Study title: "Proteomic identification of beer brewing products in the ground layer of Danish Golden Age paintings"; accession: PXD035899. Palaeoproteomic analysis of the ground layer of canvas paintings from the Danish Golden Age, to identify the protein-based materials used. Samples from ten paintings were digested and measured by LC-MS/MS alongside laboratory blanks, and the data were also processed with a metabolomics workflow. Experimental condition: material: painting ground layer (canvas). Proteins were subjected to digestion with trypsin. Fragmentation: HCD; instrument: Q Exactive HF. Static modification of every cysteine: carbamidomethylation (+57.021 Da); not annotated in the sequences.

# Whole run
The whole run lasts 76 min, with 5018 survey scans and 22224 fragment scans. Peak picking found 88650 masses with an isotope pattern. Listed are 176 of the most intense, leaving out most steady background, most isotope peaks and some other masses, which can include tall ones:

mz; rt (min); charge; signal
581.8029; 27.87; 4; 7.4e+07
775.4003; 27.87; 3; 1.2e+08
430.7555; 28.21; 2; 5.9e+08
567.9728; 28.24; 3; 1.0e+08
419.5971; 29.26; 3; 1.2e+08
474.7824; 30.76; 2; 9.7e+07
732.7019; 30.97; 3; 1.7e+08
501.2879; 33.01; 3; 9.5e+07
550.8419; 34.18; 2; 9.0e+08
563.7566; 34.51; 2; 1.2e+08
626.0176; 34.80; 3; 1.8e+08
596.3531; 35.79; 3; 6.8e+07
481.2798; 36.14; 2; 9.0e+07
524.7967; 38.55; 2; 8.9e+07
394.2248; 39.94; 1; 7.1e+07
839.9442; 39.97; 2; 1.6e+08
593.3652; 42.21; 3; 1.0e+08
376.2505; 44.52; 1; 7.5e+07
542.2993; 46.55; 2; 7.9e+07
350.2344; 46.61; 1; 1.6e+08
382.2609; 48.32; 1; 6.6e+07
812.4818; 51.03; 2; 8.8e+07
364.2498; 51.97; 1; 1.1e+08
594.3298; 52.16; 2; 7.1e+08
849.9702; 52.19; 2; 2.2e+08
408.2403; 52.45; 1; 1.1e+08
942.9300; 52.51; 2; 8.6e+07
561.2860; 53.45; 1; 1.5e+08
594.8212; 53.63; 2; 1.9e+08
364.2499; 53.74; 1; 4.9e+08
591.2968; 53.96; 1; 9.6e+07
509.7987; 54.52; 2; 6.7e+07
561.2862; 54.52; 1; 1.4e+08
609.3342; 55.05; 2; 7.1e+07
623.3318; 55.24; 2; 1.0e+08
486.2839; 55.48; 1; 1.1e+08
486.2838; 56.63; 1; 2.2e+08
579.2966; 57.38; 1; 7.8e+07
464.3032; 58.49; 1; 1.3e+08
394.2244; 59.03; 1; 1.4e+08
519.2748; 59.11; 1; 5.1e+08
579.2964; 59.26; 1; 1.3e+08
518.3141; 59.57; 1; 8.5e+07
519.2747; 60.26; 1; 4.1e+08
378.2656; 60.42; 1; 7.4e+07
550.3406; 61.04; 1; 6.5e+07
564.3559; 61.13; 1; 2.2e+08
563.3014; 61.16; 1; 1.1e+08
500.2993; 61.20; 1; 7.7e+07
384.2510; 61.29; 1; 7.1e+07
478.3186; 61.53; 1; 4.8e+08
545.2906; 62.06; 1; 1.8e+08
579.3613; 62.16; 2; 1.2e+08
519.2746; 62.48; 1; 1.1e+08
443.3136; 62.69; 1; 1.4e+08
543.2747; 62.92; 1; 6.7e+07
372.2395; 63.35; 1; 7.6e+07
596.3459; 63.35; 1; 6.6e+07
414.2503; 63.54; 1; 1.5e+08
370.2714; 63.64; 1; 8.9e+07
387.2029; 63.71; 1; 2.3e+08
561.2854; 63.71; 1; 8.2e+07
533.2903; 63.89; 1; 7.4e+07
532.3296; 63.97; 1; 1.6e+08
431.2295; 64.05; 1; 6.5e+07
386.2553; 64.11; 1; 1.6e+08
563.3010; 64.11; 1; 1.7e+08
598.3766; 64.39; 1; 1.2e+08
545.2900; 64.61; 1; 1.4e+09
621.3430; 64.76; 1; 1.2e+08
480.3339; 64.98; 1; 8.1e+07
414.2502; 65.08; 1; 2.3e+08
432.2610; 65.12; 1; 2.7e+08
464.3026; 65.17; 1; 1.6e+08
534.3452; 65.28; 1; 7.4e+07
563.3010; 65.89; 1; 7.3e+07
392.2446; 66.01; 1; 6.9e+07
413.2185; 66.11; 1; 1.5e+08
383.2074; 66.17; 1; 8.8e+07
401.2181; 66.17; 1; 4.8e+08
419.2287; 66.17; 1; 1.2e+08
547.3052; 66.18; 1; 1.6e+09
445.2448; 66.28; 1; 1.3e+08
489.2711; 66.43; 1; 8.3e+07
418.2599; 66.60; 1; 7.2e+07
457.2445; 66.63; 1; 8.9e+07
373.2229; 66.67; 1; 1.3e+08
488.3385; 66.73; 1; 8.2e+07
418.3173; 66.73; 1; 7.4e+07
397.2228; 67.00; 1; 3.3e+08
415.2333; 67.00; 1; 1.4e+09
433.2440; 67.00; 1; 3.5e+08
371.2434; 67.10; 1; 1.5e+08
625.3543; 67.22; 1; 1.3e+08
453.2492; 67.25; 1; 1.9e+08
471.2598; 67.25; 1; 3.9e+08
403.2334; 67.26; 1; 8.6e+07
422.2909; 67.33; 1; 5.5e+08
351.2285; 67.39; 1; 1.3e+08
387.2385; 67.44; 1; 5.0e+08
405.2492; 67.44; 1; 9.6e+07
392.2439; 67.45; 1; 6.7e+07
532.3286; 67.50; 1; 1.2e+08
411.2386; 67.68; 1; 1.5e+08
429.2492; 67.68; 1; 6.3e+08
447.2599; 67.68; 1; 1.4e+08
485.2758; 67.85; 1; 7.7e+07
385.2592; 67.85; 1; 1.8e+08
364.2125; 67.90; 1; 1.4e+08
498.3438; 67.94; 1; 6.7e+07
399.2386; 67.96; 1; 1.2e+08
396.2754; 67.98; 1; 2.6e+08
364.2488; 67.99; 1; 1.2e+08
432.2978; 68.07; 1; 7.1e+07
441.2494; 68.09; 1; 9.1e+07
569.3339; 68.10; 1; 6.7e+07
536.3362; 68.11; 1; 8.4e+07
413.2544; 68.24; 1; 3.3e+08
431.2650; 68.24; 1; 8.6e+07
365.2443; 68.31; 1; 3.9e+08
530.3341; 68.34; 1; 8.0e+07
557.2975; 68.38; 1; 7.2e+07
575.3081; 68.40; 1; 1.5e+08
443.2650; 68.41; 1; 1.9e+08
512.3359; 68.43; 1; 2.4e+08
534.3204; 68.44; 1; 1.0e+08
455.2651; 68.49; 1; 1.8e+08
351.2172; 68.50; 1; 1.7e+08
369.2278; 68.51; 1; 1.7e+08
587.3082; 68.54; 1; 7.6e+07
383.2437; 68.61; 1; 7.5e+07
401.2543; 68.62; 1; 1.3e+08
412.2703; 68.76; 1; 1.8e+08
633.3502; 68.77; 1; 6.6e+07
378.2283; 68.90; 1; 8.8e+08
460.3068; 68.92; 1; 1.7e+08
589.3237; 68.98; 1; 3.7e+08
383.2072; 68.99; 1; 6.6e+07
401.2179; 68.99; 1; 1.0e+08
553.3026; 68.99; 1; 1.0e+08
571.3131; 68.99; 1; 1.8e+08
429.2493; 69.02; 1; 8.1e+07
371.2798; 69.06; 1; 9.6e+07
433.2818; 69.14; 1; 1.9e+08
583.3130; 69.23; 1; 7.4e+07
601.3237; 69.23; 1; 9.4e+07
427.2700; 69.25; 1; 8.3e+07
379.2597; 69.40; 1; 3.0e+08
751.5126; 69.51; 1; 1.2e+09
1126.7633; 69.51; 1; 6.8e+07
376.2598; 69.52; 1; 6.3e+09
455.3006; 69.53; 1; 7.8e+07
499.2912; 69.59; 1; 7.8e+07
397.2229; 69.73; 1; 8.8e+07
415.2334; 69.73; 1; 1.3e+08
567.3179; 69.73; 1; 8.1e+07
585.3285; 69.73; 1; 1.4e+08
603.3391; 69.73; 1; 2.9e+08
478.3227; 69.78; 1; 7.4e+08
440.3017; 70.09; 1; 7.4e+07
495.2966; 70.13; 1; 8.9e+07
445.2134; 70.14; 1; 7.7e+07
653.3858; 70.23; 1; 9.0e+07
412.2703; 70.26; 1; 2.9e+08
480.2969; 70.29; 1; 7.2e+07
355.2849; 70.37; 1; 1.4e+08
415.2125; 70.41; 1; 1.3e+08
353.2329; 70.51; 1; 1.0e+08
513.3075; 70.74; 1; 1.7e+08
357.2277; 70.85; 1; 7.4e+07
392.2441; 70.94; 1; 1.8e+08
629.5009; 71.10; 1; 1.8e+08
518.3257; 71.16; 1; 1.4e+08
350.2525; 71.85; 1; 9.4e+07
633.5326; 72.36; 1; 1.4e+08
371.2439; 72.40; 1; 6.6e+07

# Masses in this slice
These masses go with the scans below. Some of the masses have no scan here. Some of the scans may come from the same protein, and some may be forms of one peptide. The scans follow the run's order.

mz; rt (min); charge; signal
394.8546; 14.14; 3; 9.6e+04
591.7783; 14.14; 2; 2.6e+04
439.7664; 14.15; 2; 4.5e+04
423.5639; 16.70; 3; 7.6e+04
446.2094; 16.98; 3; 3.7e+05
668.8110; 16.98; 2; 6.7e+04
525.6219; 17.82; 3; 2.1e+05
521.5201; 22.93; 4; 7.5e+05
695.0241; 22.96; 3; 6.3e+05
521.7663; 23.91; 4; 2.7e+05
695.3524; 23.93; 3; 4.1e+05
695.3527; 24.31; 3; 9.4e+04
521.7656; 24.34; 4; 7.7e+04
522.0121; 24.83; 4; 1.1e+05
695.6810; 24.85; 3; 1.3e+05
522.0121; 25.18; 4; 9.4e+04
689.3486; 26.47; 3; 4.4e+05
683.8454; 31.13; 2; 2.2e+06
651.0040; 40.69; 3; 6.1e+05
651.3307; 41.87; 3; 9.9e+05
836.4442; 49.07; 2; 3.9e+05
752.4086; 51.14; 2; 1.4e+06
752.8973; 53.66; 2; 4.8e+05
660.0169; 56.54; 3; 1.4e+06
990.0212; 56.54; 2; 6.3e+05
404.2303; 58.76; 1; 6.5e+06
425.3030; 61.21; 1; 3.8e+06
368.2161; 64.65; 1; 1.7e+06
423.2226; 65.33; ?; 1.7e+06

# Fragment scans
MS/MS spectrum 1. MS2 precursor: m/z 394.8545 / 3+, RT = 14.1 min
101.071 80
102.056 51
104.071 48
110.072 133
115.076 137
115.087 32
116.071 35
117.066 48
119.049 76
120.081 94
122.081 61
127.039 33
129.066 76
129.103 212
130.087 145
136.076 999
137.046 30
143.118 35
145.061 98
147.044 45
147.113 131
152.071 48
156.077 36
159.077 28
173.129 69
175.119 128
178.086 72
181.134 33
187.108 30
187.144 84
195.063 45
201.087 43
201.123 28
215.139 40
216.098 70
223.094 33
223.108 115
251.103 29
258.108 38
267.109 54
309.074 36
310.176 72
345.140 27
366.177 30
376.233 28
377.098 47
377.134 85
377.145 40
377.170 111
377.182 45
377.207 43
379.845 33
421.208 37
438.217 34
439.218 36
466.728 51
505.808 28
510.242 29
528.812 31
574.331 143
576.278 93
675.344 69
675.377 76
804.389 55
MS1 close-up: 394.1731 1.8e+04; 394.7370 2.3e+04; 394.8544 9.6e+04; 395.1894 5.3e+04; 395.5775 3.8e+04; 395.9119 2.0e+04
Peptide matches:
  YSGAEVHEYK: 99%
Protein: Endogenous alpha-amylase/subtilisin inhibitor (P16347, Triticum aestivum)
Peak assignments: internal-GA-CO (101.071), E immonium (102.056), H immonium (110.072), internal-SG-CO (117.066), internal-GA (129.066), y1-H2O (129.103), y1-NH3 (130.087), Y immonium (136.076), internal-SG (145.061), y1 (147.113), internal-AE (201.087), internal-SGA (216.098), a2 (223.108), b2 (251.103), internal-GAE (258.108), internal-HE (267.109), y2 (310.176), internal-SGAE (345.140), internal-EVH (366.177), y3-H2O (421.208), y7++ (438.217), y3 (439.218), y8++ (466.728), y9++ (510.242), y4 (576.278), y5 (675.344), y6 (804.389)

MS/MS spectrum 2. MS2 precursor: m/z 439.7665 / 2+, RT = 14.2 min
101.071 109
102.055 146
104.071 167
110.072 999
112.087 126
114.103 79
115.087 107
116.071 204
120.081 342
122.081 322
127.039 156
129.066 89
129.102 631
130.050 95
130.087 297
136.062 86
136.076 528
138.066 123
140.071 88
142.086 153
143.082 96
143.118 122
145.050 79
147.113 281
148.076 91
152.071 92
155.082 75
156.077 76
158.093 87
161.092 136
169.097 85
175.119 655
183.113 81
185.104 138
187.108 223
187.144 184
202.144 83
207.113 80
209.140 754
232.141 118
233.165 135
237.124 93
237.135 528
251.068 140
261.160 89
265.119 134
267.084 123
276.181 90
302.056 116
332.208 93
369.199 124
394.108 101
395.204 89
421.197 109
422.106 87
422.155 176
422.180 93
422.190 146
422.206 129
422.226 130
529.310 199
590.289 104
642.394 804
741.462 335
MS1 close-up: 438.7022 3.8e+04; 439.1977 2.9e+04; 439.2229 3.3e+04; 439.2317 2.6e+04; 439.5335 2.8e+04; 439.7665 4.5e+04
Peptide matches:
  HVITGPVR: 98%
Protein: Endogenous alpha-amylase/subtilisin inhibitor (P16347, Triticum aestivum)
Peak assignments: H immonium (110.072), R-NH3 immonium (112.087), y1-NH3 (158.093), y1 (175.119), a2 (209.140), b2 (237.135), b3-H2O (332.208), y5 (529.310), y6 (642.394), y7 (741.462)

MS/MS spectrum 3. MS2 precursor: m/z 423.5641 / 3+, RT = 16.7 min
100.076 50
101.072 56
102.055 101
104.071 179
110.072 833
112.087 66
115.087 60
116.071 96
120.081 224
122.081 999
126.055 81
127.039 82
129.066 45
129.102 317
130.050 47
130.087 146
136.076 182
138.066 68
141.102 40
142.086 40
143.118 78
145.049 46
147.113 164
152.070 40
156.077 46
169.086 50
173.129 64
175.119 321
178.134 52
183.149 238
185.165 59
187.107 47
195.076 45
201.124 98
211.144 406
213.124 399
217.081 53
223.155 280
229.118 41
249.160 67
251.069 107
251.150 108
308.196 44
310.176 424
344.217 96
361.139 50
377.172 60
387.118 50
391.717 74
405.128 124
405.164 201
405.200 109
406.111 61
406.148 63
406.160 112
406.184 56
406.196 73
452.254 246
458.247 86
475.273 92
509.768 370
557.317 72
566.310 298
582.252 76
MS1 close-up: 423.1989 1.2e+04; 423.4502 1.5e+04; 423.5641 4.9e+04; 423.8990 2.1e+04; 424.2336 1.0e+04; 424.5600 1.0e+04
Peptide matches:
  HIDSELVSGRR: 99%
Protein: Endogenous alpha-amylase/subtilisin inhibitor (P16347, Triticum aestivum)
Peak assignments: E immonium (102.055), H immonium (110.072), R-NH3 immonium (112.087), y1 (175.119), a2 (223.155), b2 (251.150), y6++ (344.217), y8++ (452.254), y4-NH3 (458.247), y4 (475.273), y9++ (509.768), y5-NH3 (557.317), y10++ (566.310), b5 (582.252)

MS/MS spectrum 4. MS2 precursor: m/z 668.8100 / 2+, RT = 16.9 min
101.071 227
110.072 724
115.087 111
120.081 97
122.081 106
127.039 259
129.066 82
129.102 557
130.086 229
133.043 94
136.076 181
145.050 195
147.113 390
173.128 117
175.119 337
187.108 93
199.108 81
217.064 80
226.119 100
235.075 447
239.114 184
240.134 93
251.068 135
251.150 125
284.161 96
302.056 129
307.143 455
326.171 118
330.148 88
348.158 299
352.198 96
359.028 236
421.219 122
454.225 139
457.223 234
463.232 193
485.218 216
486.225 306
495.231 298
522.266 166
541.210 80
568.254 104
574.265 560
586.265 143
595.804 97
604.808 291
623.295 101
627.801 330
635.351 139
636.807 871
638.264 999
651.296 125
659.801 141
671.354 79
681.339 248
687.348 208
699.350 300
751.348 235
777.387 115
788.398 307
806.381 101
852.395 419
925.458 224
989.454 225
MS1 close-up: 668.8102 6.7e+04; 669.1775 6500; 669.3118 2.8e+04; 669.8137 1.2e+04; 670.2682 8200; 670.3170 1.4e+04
Peptide matches:
  M[Oxidation]SLHTLPSM[Oxidation]CK: 99%
Protein: Bifunctional inhibitor/plant lipid transfer protein/seed storage helical domain-containing protein (LOC542894, A0A3B6T7X8, Triticum aestivum)
Peak assignments: H immonium (110.072), y1-H2O (129.102), y1-NH3 (130.086), C(cam) immonium (133.043), y1 (147.113), b2-H2O (217.064), b2 (235.075), internal-HT (239.114), internal-LH (251.150), b3-CH4SO (284.161), y2 (307.143), b3-H2O (330.148), b3 (348.158), internal-LHT (352.198), b4-CH4SO (421.219), a4 (457.223), y8-CH4SO++ (463.232), b4 (485.218), y8-H2O++ (486.225), y8++ (495.231), b5-CH4SO (522.266), y4 (541.210), b5-H2O (568.254), y5-CH4SO (574.265), b5 (586.265), b6-CH4SO (635.351), parent-CH4SO++ (636.807), y5 (638.264), parent-H2O++ (659.801), a6 (671.354), b6-H2O (681.339), y6-CH4SO (687.348), b6 (699.350), y6 (751.348), y7-CH4SO (788.398), y7 (852.395), y8-CH4SO (925.458), y8 (989.454)

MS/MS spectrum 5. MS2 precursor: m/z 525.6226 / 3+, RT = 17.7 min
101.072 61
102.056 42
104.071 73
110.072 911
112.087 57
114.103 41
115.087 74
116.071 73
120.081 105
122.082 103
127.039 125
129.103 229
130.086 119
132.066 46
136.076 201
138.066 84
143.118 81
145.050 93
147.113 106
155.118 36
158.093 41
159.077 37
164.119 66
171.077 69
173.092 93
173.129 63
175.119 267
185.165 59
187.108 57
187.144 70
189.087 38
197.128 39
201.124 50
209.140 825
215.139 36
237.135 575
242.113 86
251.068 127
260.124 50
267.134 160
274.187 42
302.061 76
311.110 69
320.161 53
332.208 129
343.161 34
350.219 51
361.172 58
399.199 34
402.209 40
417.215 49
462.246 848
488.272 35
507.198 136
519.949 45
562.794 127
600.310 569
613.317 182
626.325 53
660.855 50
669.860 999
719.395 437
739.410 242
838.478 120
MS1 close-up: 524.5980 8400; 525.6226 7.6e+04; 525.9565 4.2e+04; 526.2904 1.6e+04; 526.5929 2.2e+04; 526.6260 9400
Peptide matches:
  HVITGPVRDPSPSGR: 90%
Protein: Endogenous alpha-amylase/subtilisin inhibitor (P16347, Triticum aestivum)
Peak assignments: H immonium (110.072), R-NH3 immonium (112.087), y1-NH3 (158.093), internal-TG (159.077), y1 (175.119), internal-IT-CO (187.144), internal-PV (197.128), a2 (209.140), internal-IT (215.139), b2 (237.135), internal-PSG (242.113), b3-H2O (332.208), b3 (350.219), y4-NH3 (399.199), b9++ (488.272), y11++ (562.794), y6 (600.310), y12++ (613.317), y13-H2O++ (660.855), y13++ (669.860), y14++ (719.395)

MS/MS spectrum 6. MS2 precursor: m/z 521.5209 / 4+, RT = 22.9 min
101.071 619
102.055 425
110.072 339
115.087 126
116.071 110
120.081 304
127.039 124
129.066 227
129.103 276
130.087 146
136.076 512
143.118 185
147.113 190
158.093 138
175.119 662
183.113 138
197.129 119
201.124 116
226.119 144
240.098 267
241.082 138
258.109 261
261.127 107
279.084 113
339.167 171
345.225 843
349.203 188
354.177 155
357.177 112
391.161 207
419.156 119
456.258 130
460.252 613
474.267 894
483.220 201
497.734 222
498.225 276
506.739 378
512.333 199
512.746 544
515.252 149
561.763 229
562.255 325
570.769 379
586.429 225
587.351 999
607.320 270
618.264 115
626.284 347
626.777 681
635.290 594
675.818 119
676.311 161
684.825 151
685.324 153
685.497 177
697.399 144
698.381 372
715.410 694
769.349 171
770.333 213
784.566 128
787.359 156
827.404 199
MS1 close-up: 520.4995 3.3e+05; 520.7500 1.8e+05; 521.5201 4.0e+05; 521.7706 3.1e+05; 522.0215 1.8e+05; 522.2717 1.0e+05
Peptide matches:
  QQQHHQPQQEVQLEGLR: 99%
Protein: Bifunctional inhibitor/plant lipid transfer protein/seed storage helical domain-containing protein (LOC542894, A0A3B6T7X8, Triticum aestivum)
Peak assignments: a1 (101.071), E immonium (102.055), H immonium (110.072), y1-NH3 (158.093), y1 (175.119), internal-QP (226.119), b2-NH3 (240.098), internal-QE (258.109), internal-QEV-H2O (339.167), y3 (345.225), y6-H2O++ (349.203), internal-QPQ (354.177), internal-QEV (357.177), y4-H2O (456.258), y4 (474.267), internal-PQQE (483.220), b8-H2O++ (497.734), b8-NH3++ (498.225), b8++ (506.739), b9-H2O++ (561.763), b9-NH3++ (562.255), b9++ (570.769), y5 (587.351), b10-H2O++ (626.284), b10-NH3++ (626.777), b10++ (635.290), b11-H2O++ (675.818), b11-NH3++ (676.311), b11++ (684.825), b11++ 13C (685.324), y6-H2O (697.399), y6-NH3 (698.381), y6 (715.410), b6-H2O (769.349), b6-NH3 (770.333), b6 (787.359)

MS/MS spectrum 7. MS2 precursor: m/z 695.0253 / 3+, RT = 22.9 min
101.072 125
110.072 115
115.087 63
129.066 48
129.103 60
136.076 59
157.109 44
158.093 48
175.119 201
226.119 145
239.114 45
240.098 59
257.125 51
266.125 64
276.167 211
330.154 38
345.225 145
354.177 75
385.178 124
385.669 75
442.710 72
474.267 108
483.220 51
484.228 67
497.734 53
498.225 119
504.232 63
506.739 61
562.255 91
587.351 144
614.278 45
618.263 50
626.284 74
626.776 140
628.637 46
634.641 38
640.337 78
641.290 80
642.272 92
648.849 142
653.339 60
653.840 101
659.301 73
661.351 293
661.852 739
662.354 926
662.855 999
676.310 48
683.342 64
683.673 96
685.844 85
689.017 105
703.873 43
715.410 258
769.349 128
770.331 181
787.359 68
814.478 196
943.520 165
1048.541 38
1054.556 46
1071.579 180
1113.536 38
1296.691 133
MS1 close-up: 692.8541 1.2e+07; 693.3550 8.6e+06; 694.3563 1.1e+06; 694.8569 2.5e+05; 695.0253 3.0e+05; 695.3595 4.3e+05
Same neutral mass as scan 6, in a different charge state and at about the same time. The peaks in common include scan 6's b6, b8++, y1, y3, y4, y5 and y6.
Peptide matches:
  QQQHHQPQQEVQLEGLR: 99%
Protein: Bifunctional inhibitor/plant lipid transfer protein/seed storage helical domain-containing protein (LOC542894, A0A3B6T7X8, Triticum aestivum)
Peak assignments: a1 (101.072), H immonium (110.072), y1-H2O (157.109), y1-NH3 (158.093), y1 (175.119), internal-QP (226.119), b2-H2O (239.114), b2-NH3 (240.098), b2 (257.125), internal-QH (266.125), b5++ (330.154), y3 (345.225), internal-QPQ (354.177), b6-NH3++ (385.669), b7++ (442.710), y4 (474.267), internal-PQQE (483.220), b8-H2O++ (497.734), b8-NH3++ (498.225), b4-H2O (504.232), b8++ (506.739), b9-NH3++ (562.255), y5 (587.351), b10-H2O++ (626.284), b10-NH3++ (626.776), y11-NH3++ (640.337), b5-H2O (641.290), b5-NH3 (642.272), y11++ (648.849), b5 (659.301), b11-NH3++ (676.310), parent-H2O+++ (689.017), y12-H2O++ (703.873), y6 (715.410), b6-H2O (769.349), b6-NH3 (770.331), b6 (787.359), y7 (814.478), y8 (943.520), y9-NH3 (1054.556), y9 (1071.579), y11 (1296.691)

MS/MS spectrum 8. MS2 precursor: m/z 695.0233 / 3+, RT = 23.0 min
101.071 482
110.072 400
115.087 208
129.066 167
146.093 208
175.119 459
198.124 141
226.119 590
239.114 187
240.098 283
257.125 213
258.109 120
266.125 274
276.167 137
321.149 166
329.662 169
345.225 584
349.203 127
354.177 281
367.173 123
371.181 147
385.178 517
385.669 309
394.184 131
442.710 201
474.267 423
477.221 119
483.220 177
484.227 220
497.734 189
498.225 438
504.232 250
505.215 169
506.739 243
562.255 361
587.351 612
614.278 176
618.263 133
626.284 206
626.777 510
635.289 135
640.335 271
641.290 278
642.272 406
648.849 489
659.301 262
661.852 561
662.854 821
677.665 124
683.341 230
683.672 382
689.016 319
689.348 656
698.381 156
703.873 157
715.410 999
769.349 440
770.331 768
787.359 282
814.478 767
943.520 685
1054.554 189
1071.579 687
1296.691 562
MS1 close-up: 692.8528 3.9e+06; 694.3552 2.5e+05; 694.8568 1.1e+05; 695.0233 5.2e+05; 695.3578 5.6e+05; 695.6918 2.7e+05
Same precursor as scan 7 and at about the same time. Recurring here: that scan's y4, y5, y6, y7, y8, y9, y11 and y11++.
Peptide matches:
  QQQHHQPQQEVQLEGLR: 99%
Protein: Bifunctional inhibitor/plant lipid transfer protein/seed storage helical domain-containing protein (LOC542894, A0A3B6T7X8, Triticum aestivum)
Peak assignments: a1 (101.071), H immonium (110.072), y1 (175.119), internal-QP-CO (198.124), internal-QP (226.119), b2-H2O (239.114), b2-NH3 (240.098), b2 (257.125), internal-QE (258.109), internal-QH (266.125), b5-H2O++ (321.149), y3 (345.225), y6-H2O++ (349.203), internal-QPQ (354.177), b3-H2O (367.173), b6-NH3++ (385.669), b6++ (394.184), b7++ (442.710), y4 (474.267), internal-PQQE (483.220), b8-H2O++ (497.734), b8-NH3++ (498.225), b4-H2O (504.232), b4-NH3 (505.215), b8++ (506.739), b9-NH3++ (562.255), y5 (587.351), b10-H2O++ (626.284), b10-NH3++ (626.777), b10++ (635.289), y11-NH3++ (640.335), b5-H2O (641.290), b5-NH3 (642.272), y11++ (648.849), b5 (659.301), parent-H2O+++ (689.016), parent-NH3+++ (689.348), y6-NH3 (698.381), y12-H2O++ (703.873), y6 (715.410), b6-H2O (769.349), b6-NH3 (770.331), b6 (787.359), y7 (814.478), y8 (943.520), y9-NH3 (1054.554), y9 (1071.579), y11 (1296.691)

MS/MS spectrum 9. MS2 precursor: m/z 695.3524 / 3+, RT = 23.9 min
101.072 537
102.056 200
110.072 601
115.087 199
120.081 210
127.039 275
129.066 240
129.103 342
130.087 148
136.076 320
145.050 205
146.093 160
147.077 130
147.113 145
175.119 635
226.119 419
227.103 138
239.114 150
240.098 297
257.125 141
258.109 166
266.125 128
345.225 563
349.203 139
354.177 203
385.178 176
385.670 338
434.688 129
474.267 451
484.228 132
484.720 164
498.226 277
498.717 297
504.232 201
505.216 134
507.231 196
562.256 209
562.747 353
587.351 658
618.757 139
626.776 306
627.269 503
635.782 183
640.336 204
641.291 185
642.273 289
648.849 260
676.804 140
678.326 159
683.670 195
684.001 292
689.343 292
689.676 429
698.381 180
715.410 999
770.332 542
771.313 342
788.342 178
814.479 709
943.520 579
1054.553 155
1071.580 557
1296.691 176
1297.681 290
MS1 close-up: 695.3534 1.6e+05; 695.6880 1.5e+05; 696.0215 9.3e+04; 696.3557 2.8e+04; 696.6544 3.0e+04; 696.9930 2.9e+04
Relative to scan 6, the neutral mass is about 0.98 Da heavier. Shared peaks include scan 6's y1, y3, y4, y5 and y6. Shifted by that mass, divided by the ion's charge: that scan's b6 to 788.342, b8++ to 507.231, b10++ to 635.782.
Peptide matches:
  QQQHHQ[Deamidated]PQQEVQLEGLR: 95%
Protein: Bifunctional inhibitor/plant lipid transfer protein/seed storage helical domain-containing protein (LOC542894, A0A3B6T7X8, Triticum aestivum)
Peak assignments: a1 (101.072), E immonium (102.056), H immonium (110.072), y1 (175.119), internal-PQ (226.119), internal-Q[Deamidated]P (227.103), b2-H2O (239.114), b2-NH3 (240.098), b2 (257.125), internal-QE (258.109), internal-QH (266.125), y3 (345.225), y6-H2O++ (349.203), internal-PQQ (354.177), b6-H2O++ (385.670), b7-NH3++ (434.688), y4 (474.267), b8-H2O++ (498.226), b8-NH3++ (498.717), b4-H2O (504.232), b4-NH3 (505.216), b8++ (507.231), b9-H2O++ (562.256), b9-NH3++ (562.747), y5 (587.351), b10-H2O++ (626.776), b10-NH3++ (627.269), b10++ (635.782), y11-NH3++ (640.336), b5-H2O (641.291), b5-NH3 (642.273), y11++ (648.849), b11-NH3++ (676.804), parent-H2O+++ (689.343), parent-NH3+++ (689.676), y6-NH3 (698.381), y6 (715.410), b6-H2O (770.332), b6-NH3 (771.313), b6 (788.342), y7 (814.479), y8 (943.520), y9-NH3 (1054.553), y9 (1071.580), y11 (1296.691)

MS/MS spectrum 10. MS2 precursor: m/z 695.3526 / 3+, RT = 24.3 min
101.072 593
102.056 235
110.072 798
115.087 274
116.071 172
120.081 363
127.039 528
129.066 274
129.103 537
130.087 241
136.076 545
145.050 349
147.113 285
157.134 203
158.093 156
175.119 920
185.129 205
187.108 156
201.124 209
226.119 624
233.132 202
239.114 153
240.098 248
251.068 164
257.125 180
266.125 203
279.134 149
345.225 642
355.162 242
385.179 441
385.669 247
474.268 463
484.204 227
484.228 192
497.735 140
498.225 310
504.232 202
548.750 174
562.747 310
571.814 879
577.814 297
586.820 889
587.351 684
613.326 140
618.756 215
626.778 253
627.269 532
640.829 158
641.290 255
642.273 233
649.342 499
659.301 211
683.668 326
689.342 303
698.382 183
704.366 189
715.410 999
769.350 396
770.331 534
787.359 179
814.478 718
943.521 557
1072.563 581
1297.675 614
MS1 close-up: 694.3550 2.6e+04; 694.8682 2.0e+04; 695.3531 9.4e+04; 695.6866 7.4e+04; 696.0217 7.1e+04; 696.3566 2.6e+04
Same precursor as scan 9 and at about the same time. A modification may sit on another residue here, which would move the fragments between the two sites. Shared peaks include scan 9's b2, y1, y3, y4, y5, y6, y7 and y8.
Peptide matches:
  QQQHHQPQQ[Deamidated]EVQLEGLR: 90%
  QQQHHQPQ[Deamidated]QEVQLEGLR: 5%
The peaks do not settle the modification site.
Protein: Bifunctional inhibitor/plant lipid transfer protein/seed storage helical domain-containing protein (LOC542894, A0A3B6T7X8, Triticum aestivum)
Peak assignments (first sequence): a1 (101.072), E immonium (102.056), H immonium (110.072), y1-NH3 (158.093), y1 (175.119), internal-QP (226.119), b2-H2O (239.114), b2-NH3 (240.098), b2 (257.125), internal-QH (266.125), y3 (345.225), internal-PQQ[Deamidated] (355.162), b3 (385.179), b6-NH3++ (385.669), y4 (474.268), internal-PQQ[Deamidated]E (484.204), b8-H2O++ (497.735), b8-NH3++ (498.225), b4-H2O (504.232), b9-NH3++ (562.747), y5 (587.351), b10-H2O++ (626.778), b10-NH3++ (627.269), y11-NH3++ (640.829), b5-H2O (641.290), b5-NH3 (642.273), y11++ (649.342), b5 (659.301), parent-H2O+++ (689.342), y6-NH3 (698.382), y12-H2O++ (704.366), y6 (715.410), b6-H2O (769.350), b6-NH3 (770.331), b6 (787.359), y7 (814.478), y8 (943.521), y9 (1072.563), y11 (1297.675)

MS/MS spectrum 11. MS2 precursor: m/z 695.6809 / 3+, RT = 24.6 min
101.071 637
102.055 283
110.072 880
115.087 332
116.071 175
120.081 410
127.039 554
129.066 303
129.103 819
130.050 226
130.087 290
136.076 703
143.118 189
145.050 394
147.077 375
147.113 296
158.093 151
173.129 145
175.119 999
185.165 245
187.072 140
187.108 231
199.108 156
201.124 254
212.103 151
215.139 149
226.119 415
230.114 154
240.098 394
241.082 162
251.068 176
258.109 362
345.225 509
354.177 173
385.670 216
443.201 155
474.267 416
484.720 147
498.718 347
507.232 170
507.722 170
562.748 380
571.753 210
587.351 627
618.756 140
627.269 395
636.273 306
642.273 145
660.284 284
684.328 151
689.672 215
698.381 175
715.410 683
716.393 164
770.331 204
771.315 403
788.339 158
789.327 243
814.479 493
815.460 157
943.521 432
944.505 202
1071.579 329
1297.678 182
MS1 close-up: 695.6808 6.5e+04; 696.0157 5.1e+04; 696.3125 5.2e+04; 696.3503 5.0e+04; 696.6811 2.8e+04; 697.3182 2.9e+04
Against scan 10, the neutral mass is about 0.98 Da heavier. Shared peaks include scan 10's y1, y3, y4, y5, y6, y7, y8 and y11. Moved by the same mass: that scan's b2 to 258.109, b5 to 660.284, b6 to 788.339.
Peptide matches:
  Q[Deamidated]QQHHQPQ[Deamidated]QEVQLEGLR: 70%
  QQ[Deamidated]QHHQPQ[Deamidated]QEVQLEGLR: 20%
The peaks do not settle the modification site.
Protein: Bifunctional inhibitor/plant lipid transfer protein/seed storage helical domain-containing protein (LOC542894, A0A3B6T7X8, Triticum aestivum)
Peak assignments (first sequence): Q immonium (101.071), a1 (102.055), H immonium (110.072), y1-NH3 (158.093), y1 (175.119), internal-EG (187.072), internal-QP (226.119), a2 (230.114), b2-H2O (240.098), b2-NH3 (241.082), b2 (258.109), y3 (345.225), b6-H2O++ (385.670), b7++ (443.201), y4 (474.267), b8-H2O++ (498.718), b8++ (507.722), b9-H2O++ (562.748), b9++ (571.753), y5 (587.351), b10-H2O++ (627.269), b10++ (636.273), b5-H2O (642.273), b5 (660.284), parent-H2O+++ (689.672), y6-NH3 (698.381), y6 (715.410), b6-H2O (770.331), b6-NH3 (771.315), b6 (788.339), y7 (814.479), y8 (943.521), y9 (1071.579), y11 (1297.678)

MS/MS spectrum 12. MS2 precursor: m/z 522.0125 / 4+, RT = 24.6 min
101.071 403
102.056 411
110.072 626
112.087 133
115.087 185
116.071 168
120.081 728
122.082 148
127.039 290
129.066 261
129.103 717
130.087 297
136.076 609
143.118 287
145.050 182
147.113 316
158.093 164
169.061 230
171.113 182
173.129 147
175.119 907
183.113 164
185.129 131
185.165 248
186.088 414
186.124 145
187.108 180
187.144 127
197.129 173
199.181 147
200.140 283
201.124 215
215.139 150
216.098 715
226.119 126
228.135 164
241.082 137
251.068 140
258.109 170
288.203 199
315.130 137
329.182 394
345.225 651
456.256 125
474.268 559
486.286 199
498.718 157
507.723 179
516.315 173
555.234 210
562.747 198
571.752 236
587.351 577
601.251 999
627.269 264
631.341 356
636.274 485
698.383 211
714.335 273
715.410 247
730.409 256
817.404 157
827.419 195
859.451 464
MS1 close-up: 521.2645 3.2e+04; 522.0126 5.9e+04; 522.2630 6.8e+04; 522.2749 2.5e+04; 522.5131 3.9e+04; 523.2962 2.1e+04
Peptide matches:
  QQ[Deamidated]QHHQPQ[Deamidated]QEVQLEGLR: 20%
  QQ[Deamidated]QHHQ[Deamidated]PQQEVQLEGLR: 20%
  QQ[Deamidated]Q[Deamidated]HHQPQQEVQLEGLR: 15%
  Q[Deamidated]QQHHQ[Deamidated]PQQEVQLEGLR: 10%
The peaks do not settle the modification site.
Protein: Bifunctional inhibitor/plant lipid transfer protein/seed storage helical domain-containing protein (LOC542894, A0A3B6T7X8, Triticum aestivum), if the peptide is right
Peak assignments (first sequence): a1 (101.071), E immonium (102.056), H immonium (110.072), R-NH3 immonium (112.087), y1-NH3 (158.093), y1 (175.119), b2-NH3 (241.082), b2 (258.109), y2 (288.203), y3 (345.225), y4-H2O (456.256), y4 (474.268), b8-H2O++ (498.718), b8++ (507.723), b9-H2O++ (562.747), b9++ (571.752), y5 (587.351), b10-H2O++ (627.269), b10++ (636.274), y6-NH3 (698.383), y6 (715.410)

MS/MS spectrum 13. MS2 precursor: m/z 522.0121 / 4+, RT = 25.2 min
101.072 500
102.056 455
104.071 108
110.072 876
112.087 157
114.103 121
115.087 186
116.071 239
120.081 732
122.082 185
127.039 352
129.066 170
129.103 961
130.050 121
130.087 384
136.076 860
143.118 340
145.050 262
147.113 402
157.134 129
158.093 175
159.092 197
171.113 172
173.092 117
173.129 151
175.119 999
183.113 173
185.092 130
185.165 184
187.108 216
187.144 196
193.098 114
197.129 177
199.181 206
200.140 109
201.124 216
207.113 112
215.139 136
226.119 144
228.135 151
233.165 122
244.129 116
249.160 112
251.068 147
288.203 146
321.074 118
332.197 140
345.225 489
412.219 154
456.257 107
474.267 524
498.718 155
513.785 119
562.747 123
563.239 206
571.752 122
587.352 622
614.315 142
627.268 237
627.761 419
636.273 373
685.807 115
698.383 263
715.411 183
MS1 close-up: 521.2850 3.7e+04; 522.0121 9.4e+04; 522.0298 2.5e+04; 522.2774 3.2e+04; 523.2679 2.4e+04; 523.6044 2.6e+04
Peptide matches:
  QQQ[Deamidated]HHQPQQ[Deamidated]EVQLEGLR: 10%
  QQ[Deamidated]Q[Deamidated]HHQPQQEVQLEGLR: 10%
  QQ[Deamidated]QHHQPQQ[Deamidated]EVQLEGLR: 5%
  QQQ[Deamidated]HHQPQ[Deamidated]QEVQLEGLR: 5%
The peaks do not settle the modification site.
Protein: Bifunctional inhibitor/plant lipid transfer protein/seed storage helical domain-containing protein (LOC542894, A0A3B6T7X8, Triticum aestivum), if the peptide is right
Peak assignments (first sequence): a1 (101.072), E immonium (102.056), H immonium (110.072), R-NH3 immonium (112.087), y1-NH3 (158.093), y1 (175.119), y2 (288.203), y3 (345.225), y4-H2O (456.257), y4 (474.267), b8-NH3++ (498.718), b9-H2O++ (562.747), b9-NH3++ (563.239), b9++ (571.752), y5 (587.352), b10-H2O++ (627.268), b10-NH3++ (627.761), b10++ (636.273), b11++ (685.807), y6-NH3 (698.383), y6 (715.411)

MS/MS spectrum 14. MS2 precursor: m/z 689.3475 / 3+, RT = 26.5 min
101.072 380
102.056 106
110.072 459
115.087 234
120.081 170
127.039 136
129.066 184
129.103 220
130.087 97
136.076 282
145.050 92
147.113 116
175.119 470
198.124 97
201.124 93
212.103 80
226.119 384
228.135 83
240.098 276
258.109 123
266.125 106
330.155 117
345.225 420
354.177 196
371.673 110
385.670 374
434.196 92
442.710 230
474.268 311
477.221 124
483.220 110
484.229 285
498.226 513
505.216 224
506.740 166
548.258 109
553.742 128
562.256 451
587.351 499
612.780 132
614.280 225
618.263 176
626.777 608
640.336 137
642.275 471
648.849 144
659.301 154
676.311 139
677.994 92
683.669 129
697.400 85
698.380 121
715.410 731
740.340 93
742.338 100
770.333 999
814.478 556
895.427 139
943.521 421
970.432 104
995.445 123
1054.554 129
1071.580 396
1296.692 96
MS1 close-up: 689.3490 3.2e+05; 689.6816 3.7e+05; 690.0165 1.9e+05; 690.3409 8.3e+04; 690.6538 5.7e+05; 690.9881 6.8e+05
Compared with scan 8, this peptide measures about 17.03 Da lighter. Recurring here: that scan's y4, y5, y6, y7, y8, y9, y11 and y11++. Shifted by that mass, divided by the ion's charge: that scan's b2 to 240.098, b5 to 642.275, b6 to 770.333, b6++ to 385.670, b7++ to 434.196.
Peptide matches:
  [Gln->pyro-Glu]-QQQHHQPQQEVQLEGLR: 99%
Protein: Bifunctional inhibitor/plant lipid transfer protein/seed storage helical domain-containing protein (LOC542894, A0A3B6T7X8, Triticum aestivum)
Peak assignments: Q immonium (101.072), E immonium (102.056), H immonium (110.072), y1 (175.119), internal-QP-CO (198.124), a2 (212.103), internal-QP (226.119), internal-VQ (228.135), b2 (240.098), internal-QE (258.109), internal-QH (266.125), y3 (345.225), internal-QPQ (354.177), b6++ (385.670), b7++ (434.196), y4 (474.268), a4 (477.221), internal-PQQE (483.220), b8++ (498.226), b4 (505.216), b9-NH3++ (553.742), b9++ (562.256), y5 (587.351), a5 (614.280), b10-NH3++ (618.263), b10++ (626.777), y11-NH3++ (640.336), b5 (642.275), y11++ (648.849), b11++ (676.311), parent-NH3+++ (683.669), y6-H2O (697.400), y6-NH3 (698.380), y6 (715.410), b12++ (740.340), a6 (742.338), b6 (770.333), y7 (814.478), y8 (943.521), b8 (995.445), y9-NH3 (1054.554), y9 (1071.580), y11 (1296.692)

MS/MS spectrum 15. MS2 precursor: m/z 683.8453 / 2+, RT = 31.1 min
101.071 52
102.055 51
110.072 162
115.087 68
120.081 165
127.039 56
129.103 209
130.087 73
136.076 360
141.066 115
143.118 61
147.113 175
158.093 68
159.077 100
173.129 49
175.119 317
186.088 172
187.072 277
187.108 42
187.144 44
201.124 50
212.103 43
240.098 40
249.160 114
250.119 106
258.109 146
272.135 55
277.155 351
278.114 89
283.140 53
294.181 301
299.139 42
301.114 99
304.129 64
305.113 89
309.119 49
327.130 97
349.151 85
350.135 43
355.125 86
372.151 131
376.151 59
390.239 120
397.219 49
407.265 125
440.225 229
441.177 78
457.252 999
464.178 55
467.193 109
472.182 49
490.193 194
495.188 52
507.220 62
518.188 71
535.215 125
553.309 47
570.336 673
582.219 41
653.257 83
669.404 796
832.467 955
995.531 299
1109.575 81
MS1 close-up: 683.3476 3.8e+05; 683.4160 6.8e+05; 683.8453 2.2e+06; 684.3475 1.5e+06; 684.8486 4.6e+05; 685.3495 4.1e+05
Peptide matches:
  ADANYYVLPANR: 99%
Protein: Endogenous alpha-amylase/subtilisin inhibitor (P16347, Triticum aestivum)
Peak assignments: Y immonium (136.076), y1-NH3 (158.093), a2 (159.077), y1 (175.119), internal-AN (186.088), b2 (187.072), b3-H2O (240.098), internal-NY-CO (250.119), b3 (258.109), y2-NH3 (272.135), internal-NY (278.114), internal-PAN (283.140), internal-DAN (301.114), internal-ANY (349.151), b4-NH3 (355.125), b4 (372.151), y4-NH3 (440.225), internal-NYY (441.177), y4 (457.252), internal-DANY (464.178), a5 (507.220), b5-NH3 (518.188), b5 (535.215), y5-NH3 (553.309), y5 (570.336), y6 (669.404), y7 (832.467), y8 (995.531), y9 (1109.575)

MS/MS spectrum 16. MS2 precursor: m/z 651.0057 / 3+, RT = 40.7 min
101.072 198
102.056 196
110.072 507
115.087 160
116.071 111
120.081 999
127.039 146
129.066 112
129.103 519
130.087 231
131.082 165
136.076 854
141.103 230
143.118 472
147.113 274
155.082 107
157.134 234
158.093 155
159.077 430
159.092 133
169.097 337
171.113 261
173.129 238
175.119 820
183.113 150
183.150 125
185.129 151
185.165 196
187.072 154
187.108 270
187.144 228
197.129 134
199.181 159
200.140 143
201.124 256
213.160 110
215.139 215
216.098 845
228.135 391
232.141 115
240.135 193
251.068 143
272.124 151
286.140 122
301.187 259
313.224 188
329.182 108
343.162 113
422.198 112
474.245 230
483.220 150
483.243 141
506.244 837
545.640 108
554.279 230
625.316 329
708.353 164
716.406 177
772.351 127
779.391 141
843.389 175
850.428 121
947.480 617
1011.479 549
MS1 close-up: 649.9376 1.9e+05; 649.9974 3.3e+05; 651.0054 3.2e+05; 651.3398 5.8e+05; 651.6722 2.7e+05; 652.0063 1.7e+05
Peptide matches:
  TGGLGDVLGGLPAAM[Oxidation]AANGHR: 99%
Protein: Granule-bound starch synthase 1, chloroplastic/amyloplastic (WAXY, P27736, Triticum aestivum)
Peak assignments: H immonium (110.072), a2 (131.082), y1-NH3 (158.093), b2 (159.077), y1 (175.119), b3 (216.098), internal-GGL (228.135), internal-PAA (240.135), internal-GDV (272.124), internal-LGD (286.140), a4 (301.187), b4 (329.182), internal-GLGD (343.162), y8++ (422.198), y10-CH4SO++ (474.245), b6-H2O (483.220), y4 (483.243), y10++ (506.244), y5 (554.279), y6 (625.316), y7-CH4SO (708.353), y7 (772.351), y8-CH4SO (779.391), y8 (843.389), y9-CH4SO (850.428), y10-CH4SO (947.480), y10 (1011.479)

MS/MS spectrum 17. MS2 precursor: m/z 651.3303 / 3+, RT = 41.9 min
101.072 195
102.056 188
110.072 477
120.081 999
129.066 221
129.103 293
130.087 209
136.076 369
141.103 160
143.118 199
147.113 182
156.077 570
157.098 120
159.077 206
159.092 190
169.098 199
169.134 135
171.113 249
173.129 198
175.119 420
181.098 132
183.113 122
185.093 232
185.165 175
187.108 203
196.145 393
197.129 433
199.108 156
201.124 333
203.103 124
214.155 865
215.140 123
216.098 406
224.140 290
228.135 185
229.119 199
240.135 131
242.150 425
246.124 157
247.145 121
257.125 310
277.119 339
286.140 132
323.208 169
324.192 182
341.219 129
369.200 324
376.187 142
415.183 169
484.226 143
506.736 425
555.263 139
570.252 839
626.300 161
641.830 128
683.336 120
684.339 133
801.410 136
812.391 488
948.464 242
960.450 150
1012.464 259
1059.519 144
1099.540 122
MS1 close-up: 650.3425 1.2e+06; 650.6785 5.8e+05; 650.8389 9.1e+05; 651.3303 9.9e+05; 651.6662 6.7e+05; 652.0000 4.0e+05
Compared with scan 16, this peptide measures about 0.97 Da heavier. Shared peaks include scan 16's b2, b3 and y1. Shifted by that mass, divided by the ion's charge: scan 16's y4 to 484.226, y5 to 555.263, y6 to 626.300, y10 to 1012.464, y10++ to 506.736.
Peptide matches:
  TGGLGDVLGGLPAAM[Oxidation]AAN[Deamidated]GHR: 90%
Protein: Granule-bound starch synthase 1, chloroplastic/amyloplastic (WAXY, P27736, Triticum aestivum)
Peak assignments: H immonium (110.072), b2 (159.077), y1 (175.119), b3 (216.098), internal-GGL (228.135), internal-PAA (240.135), internal-LGD (286.140), internal-LGGL (341.219), y3 (369.200), y4 (484.226), y10++ (506.736), y5 (555.263), y6 (626.300), y10-CH4SO (948.464), y10 (1012.464)

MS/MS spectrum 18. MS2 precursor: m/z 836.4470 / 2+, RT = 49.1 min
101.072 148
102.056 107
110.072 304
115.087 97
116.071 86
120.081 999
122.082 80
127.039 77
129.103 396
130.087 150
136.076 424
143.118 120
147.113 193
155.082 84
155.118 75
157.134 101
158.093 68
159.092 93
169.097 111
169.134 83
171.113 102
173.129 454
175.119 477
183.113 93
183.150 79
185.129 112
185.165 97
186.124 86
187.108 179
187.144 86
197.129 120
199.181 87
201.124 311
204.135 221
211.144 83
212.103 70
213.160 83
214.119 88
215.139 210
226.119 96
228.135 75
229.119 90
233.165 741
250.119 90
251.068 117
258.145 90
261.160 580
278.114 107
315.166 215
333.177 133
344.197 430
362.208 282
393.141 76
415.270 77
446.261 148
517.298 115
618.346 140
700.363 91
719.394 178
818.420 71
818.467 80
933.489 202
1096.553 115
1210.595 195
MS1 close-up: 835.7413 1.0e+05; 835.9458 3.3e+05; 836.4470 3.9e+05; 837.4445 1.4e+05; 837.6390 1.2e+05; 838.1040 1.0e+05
Peptide matches:
  FLTVNYDVTTALEGK isolated at M+1: 99%
Protein: Granule-bound starch synthase 1, chloroplastic/amyloplastic (WAXY, P27736, Triticum aestivum)
Peak assignments: E immonium (102.056), F immonium (120.081), y1-H2O (129.103), y1-NH3 (130.087), Y immonium (136.076), y1 (147.113), internal-AL-CO (157.134), internal-TV-CO (173.129), internal-TV-H2O (183.113), internal-AL (185.129), y2-H2O (186.124), y2-NH3 (187.108), internal-LT-CO (187.144), internal-LT-H2O (197.129), internal-TV (201.124), y2 (204.135), internal-VN (214.119), internal-LT (215.139), a2 (233.165), internal-NY-CO (250.119), b2 (261.160), internal-NY (278.114), y3-H2O (315.166), y3 (333.177), b3-H2O (344.197), b3 (362.208), internal-NYD (393.141), y4 (446.261), y5 (517.298), y6 (618.346), y7 (719.394), y8 (818.467), y9 (933.489), y10 (1096.553), y11 (1210.595)

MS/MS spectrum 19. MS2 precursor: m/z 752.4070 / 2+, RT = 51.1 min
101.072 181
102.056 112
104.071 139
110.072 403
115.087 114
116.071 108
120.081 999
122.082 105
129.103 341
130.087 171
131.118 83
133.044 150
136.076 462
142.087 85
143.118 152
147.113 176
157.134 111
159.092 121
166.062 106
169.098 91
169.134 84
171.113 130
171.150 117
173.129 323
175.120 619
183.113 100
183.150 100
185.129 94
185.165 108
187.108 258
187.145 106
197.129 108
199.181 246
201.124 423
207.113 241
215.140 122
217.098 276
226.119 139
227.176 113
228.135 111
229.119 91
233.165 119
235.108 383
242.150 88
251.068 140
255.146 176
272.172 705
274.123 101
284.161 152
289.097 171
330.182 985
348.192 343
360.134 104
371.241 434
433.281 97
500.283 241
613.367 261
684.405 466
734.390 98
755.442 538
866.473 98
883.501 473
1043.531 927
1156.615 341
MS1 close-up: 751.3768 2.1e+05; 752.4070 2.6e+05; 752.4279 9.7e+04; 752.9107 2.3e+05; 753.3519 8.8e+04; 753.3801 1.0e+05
Peptide matches:
  FSLLCQAALEVPR: 99%
Protein: Granule-bound starch synthase 1, chloroplastic/amyloplastic (WAXY, P27736, Triticum aestivum)
Peak assignments: Q immonium (101.072), E immonium (102.056), F immonium (120.081), C(cam) immonium (133.044), internal-AL-CO (157.134), internal-VP-CO (169.134), internal-SL-CO (173.129), y1 (175.120), internal-SL-H2O (183.113), internal-AL (185.129), internal-VP (197.129), internal-LL-CO (199.181), internal-SL (201.124), a2 (207.113), b2-H2O (217.098), internal-LL (227.176), internal-EV (229.119), b2 (235.108), y2-NH3 (255.146), y2 (272.172), internal-LC (274.123), internal-CQ (289.097), b3-H2O (330.182), b3 (348.192), internal-CQA (360.134), y3 (371.241), y4 (500.283), y5 (613.367), y6 (684.405), y7 (755.442), y8-NH3 (866.473), y8 (883.501), y9 (1043.531), y10 (1156.615)

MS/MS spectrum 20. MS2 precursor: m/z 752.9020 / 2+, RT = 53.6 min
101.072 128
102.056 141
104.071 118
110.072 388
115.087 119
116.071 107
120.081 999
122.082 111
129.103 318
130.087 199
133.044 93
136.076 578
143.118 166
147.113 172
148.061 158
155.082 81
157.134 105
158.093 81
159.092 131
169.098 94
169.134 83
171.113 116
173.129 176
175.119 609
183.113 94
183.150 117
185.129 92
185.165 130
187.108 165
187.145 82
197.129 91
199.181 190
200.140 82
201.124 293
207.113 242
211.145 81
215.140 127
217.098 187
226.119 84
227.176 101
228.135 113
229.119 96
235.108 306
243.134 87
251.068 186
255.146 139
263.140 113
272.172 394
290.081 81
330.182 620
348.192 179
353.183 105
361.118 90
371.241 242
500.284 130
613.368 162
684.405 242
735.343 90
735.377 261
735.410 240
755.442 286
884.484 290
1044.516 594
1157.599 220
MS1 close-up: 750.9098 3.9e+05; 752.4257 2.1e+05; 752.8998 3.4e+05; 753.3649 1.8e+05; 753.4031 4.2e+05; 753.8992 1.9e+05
Relative to scan 19, this peptide measures about 0.99 Da heavier. Recurring here: scan 19's b3, y1, y2, y3, y4, y5, y6 and y7. Shifted by that mass: that scan's y8 to 884.484, y9 to 1044.516, y10 to 1157.599.
Peptide matches:
  FSLLCQ[Deamidated]AALEVPR: 99%
Protein: Granule-bound starch synthase 1, chloroplastic/amyloplastic (WAXY, P27736, Triticum aestivum)
Peak assignments: E immonium (102.056), F immonium (120.081), C(cam) immonium (133.044), internal-AL-CO (157.134), y1-NH3 (158.093), internal-VP-CO (169.134), internal-SL-CO (173.129), y1 (175.119), internal-SL-H2O (183.113), internal-AL (185.129), internal-VP (197.129), internal-LL-CO (199.181), internal-SL (201.124), a2 (207.113), internal-LE-CO (215.140), b2-H2O (217.098), internal-LL (227.176), internal-EV (229.119), b2 (235.108), internal-LE (243.134), y2-NH3 (255.146), y2 (272.172), internal-CQ[Deamidated] (290.081), b3-H2O (330.182), b3 (348.192), internal-CQ[Deamidated]A (361.118), y3 (371.241), y4 (500.284), y5 (613.368), y6 (684.405), y7 (755.442), y8 (884.484), y9 (1044.516), y10 (1157.599)

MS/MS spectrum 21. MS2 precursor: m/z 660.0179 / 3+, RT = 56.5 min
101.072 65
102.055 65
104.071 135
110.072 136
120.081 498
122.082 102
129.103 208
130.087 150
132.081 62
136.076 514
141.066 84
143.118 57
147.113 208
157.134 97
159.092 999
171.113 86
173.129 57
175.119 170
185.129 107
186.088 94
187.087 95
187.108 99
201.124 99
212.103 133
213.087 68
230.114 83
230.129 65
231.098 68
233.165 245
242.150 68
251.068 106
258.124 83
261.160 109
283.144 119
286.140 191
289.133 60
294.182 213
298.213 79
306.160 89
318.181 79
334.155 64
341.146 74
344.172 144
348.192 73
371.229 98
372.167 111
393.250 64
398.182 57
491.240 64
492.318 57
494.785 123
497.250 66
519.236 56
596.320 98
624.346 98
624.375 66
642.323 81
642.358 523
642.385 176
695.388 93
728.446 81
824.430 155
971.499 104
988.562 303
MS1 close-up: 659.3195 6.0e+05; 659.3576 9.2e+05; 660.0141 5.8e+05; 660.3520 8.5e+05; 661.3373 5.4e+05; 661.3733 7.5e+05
Peptide matches:
  GGAWFLGATEPYHVVVFK: 99%
Protein: Endogenous alpha-amylase/subtilisin inhibitor (P16347, Triticum aestivum)
Peak assignments: E immonium (102.055), H immonium (110.072), F immonium (120.081), y1-H2O (129.103), y1-NH3 (130.087), Y immonium (136.076), internal-LG-CO (143.118), y1 (147.113), W immonium (159.092), internal-LG (171.113), b3 (186.088), internal-GAT-H2O (212.103), internal-TE-H2O (213.087), internal-GAT (230.114), internal-AW-CO (230.129), internal-TE (231.098), internal-FL-CO (233.165), internal-LGA (242.150), internal-AW (258.124), internal-FL (261.160), y2 (294.182), internal-VVV (298.213), internal-WF-CO (306.160), internal-FLG (318.181), internal-WF (334.155), a4 (344.172), b4 (372.167), y3 (393.250), internal-PYH (398.182), a5 (491.240), y4 (492.318), y8++ (494.785), internal-PYHV (497.250), b5 (519.236), internal-PYHVV (596.320), internal-PYHVVV (695.388), y6 (728.446), y8 (988.562)

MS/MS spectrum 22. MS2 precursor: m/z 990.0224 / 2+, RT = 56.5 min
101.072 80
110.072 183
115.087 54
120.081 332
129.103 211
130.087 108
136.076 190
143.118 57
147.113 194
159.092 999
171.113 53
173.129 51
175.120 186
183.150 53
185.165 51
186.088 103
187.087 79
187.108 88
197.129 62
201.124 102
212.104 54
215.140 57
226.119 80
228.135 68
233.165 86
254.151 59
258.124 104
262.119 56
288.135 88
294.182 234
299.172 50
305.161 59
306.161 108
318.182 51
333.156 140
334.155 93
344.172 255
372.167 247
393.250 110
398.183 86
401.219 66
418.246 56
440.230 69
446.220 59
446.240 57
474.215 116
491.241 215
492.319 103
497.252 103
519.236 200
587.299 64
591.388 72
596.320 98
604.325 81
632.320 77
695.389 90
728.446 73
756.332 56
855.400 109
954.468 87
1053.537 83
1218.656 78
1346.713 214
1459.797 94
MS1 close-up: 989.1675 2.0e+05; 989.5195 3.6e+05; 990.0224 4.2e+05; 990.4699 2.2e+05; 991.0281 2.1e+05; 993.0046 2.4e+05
Peptide matches:
  GGAWFLGATEPYHVVVFK isolated at M+1: 99%
Protein: Endogenous alpha-amylase/subtilisin inhibitor (P16347, Triticum aestivum)
Peak assignments: H immonium (110.072), F immonium (120.081), y1-H2O (129.103), y1-NH3 (130.087), Y immonium (136.076), internal-LG-CO (143.118), y1 (147.113), W immonium (159.092), internal-LG (171.113), b3 (186.088), internal-AW (258.124), y2 (294.182), internal-WF-CO (306.161), internal-FLG (318.182), internal-WF (334.155), a4 (344.172), b4 (372.167), y3 (393.250), internal-PYH (398.183), a5 (491.241), y4 (492.319), internal-PYHV (497.252), b5 (519.236), y5 (591.388), internal-PYHVV (596.320), a6 (604.325), b6 (632.320), internal-PYHVVV (695.389), y6 (728.446), y10 (1218.656), y12 (1346.713), y13 (1459.797)

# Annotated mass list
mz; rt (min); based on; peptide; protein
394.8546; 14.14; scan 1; YSGAEVHEYK; Endogenous alpha-amylase/subtilisin inhibitor (P16347)
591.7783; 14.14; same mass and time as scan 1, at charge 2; YSGAEVHEYK; Endogenous alpha-amylase/subtilisin inhibitor (P16347)
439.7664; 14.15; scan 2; HVITGPVR; Endogenous alpha-amylase/subtilisin inhibitor (P16347)
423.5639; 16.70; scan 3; HIDSELVSGRR; Endogenous alpha-amylase/subtilisin inhibitor (P16347)
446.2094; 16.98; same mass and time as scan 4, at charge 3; M[Oxidation]SLHTLPSM[Oxidation]CK; Bifunctional inhibitor/plant lipid transfer protein/seed storage helical domain-containing protein (A0A3B6T7X8)
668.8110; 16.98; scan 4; M[Oxidation]SLHTLPSM[Oxidation]CK; Bifunctional inhibitor/plant lipid transfer protein/seed storage helical domain-containing protein (A0A3B6T7X8)
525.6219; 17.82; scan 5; HVITGPVRDPSPSGR; Endogenous alpha-amylase/subtilisin inhibitor (P16347)
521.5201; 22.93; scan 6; QQQHHQPQQEVQLEGLR; Bifunctional inhibitor/plant lipid transfer protein/seed storage helical domain-containing protein (A0A3B6T7X8)
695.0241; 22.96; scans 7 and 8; QQQHHQPQQEVQLEGLR; Bifunctional inhibitor/plant lipid transfer protein/seed storage helical domain-containing protein (A0A3B6T7X8)
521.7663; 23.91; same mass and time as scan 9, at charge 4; QQQHHQ[Deamidated]PQQEVQLEGLR; Bifunctional inhibitor/plant lipid transfer protein/seed storage helical domain-containing protein (A0A3B6T7X8)
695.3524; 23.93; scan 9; QQQHHQ[Deamidated]PQQEVQLEGLR; Bifunctional inhibitor/plant lipid transfer protein/seed storage helical domain-containing protein (A0A3B6T7X8)
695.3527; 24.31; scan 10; QQQHHQPQQ[Deamidated]EVQLEGLR (site uncertain); Bifunctional inhibitor/plant lipid transfer protein/seed storage helical domain-containing protein (A0A3B6T7X8)
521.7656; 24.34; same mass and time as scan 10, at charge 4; QQQHHQPQQ[Deamidated]EVQLEGLR (site uncertain); Bifunctional inhibitor/plant lipid transfer protein/seed storage helical domain-containing protein (A0A3B6T7X8)
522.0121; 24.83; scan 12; QQ[Deamidated]QHHQPQ[Deamidated]QEVQLEGLR (only a guess); Bifunctional inhibitor/plant lipid transfer protein/seed storage helical domain-containing protein (A0A3B6T7X8), if the peptide is right
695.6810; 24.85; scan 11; Q[Deamidated]QQHHQPQ[Deamidated]QEVQLEGLR (site uncertain); Bifunctional inhibitor/plant lipid transfer protein/seed storage helical domain-containing protein (A0A3B6T7X8)
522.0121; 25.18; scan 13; QQQ[Deamidated]HHQPQQ[Deamidated]EVQLEGLR (only a guess); Bifunctional inhibitor/plant lipid transfer protein/seed storage helical domain-containing protein (A0A3B6T7X8), if the peptide is right
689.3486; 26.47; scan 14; [Gln->pyro-Glu]-QQQHHQPQQEVQLEGLR; Bifunctional inhibitor/plant lipid transfer protein/seed storage helical domain-containing protein (A0A3B6T7X8)
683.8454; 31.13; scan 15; ADANYYVLPANR; Endogenous alpha-amylase/subtilisin inhibitor (P16347)
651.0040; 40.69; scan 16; TGGLGDVLGGLPAAM[Oxidation]AANGHR; WAXY
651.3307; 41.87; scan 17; TGGLGDVLGGLPAAM[Oxidation]AAN[Deamidated]GHR; WAXY
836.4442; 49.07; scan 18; FLTVNYDVTTALEGK isolated at M+1; WAXY
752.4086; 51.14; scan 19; FSLLCQAALEVPR; WAXY
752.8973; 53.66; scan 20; FSLLCQ[Deamidated]AALEVPR; WAXY
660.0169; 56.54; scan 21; GGAWFLGATEPYHVVVFK; Endogenous alpha-amylase/subtilisin inhibitor (P16347)
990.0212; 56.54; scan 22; GGAWFLGATEPYHVVVFK isolated at M+1; Endogenous alpha-amylase/subtilisin inhibitor (P16347)
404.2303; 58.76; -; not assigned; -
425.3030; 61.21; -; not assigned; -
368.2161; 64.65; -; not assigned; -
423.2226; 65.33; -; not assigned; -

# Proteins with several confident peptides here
- Scans 1, 2, 3, 5, 15, 21 and 22: 6 peptides of Endogenous alpha-amylase/subtilisin inhibitor (P16347, Triticum aestivum). These scans cover residues 15-26, 96-121, 130-139 and 158-175 of its 180 residues.
- Scans 4, 6, 7, 8, 9, 10, 11 and 14: 2 peptides of Bifunctional inhibitor/plant lipid transfer protein/seed storage helical domain-containing protein (LOC542894, A0A3B6T7X8, Triticum aestivum). These scans cover residues 225-252 of its 280 residues. Scans 12 and 13 may belong here too.
- Scans 16, 17, 18, 19 and 20: 3 peptides of Granule-bound starch synthase 1, chloroplastic/amyloplastic (WAXY, P27736, Triticum aestivum). These scans cover residues 92-112, 192-204 and 372-386 of its 615 residues.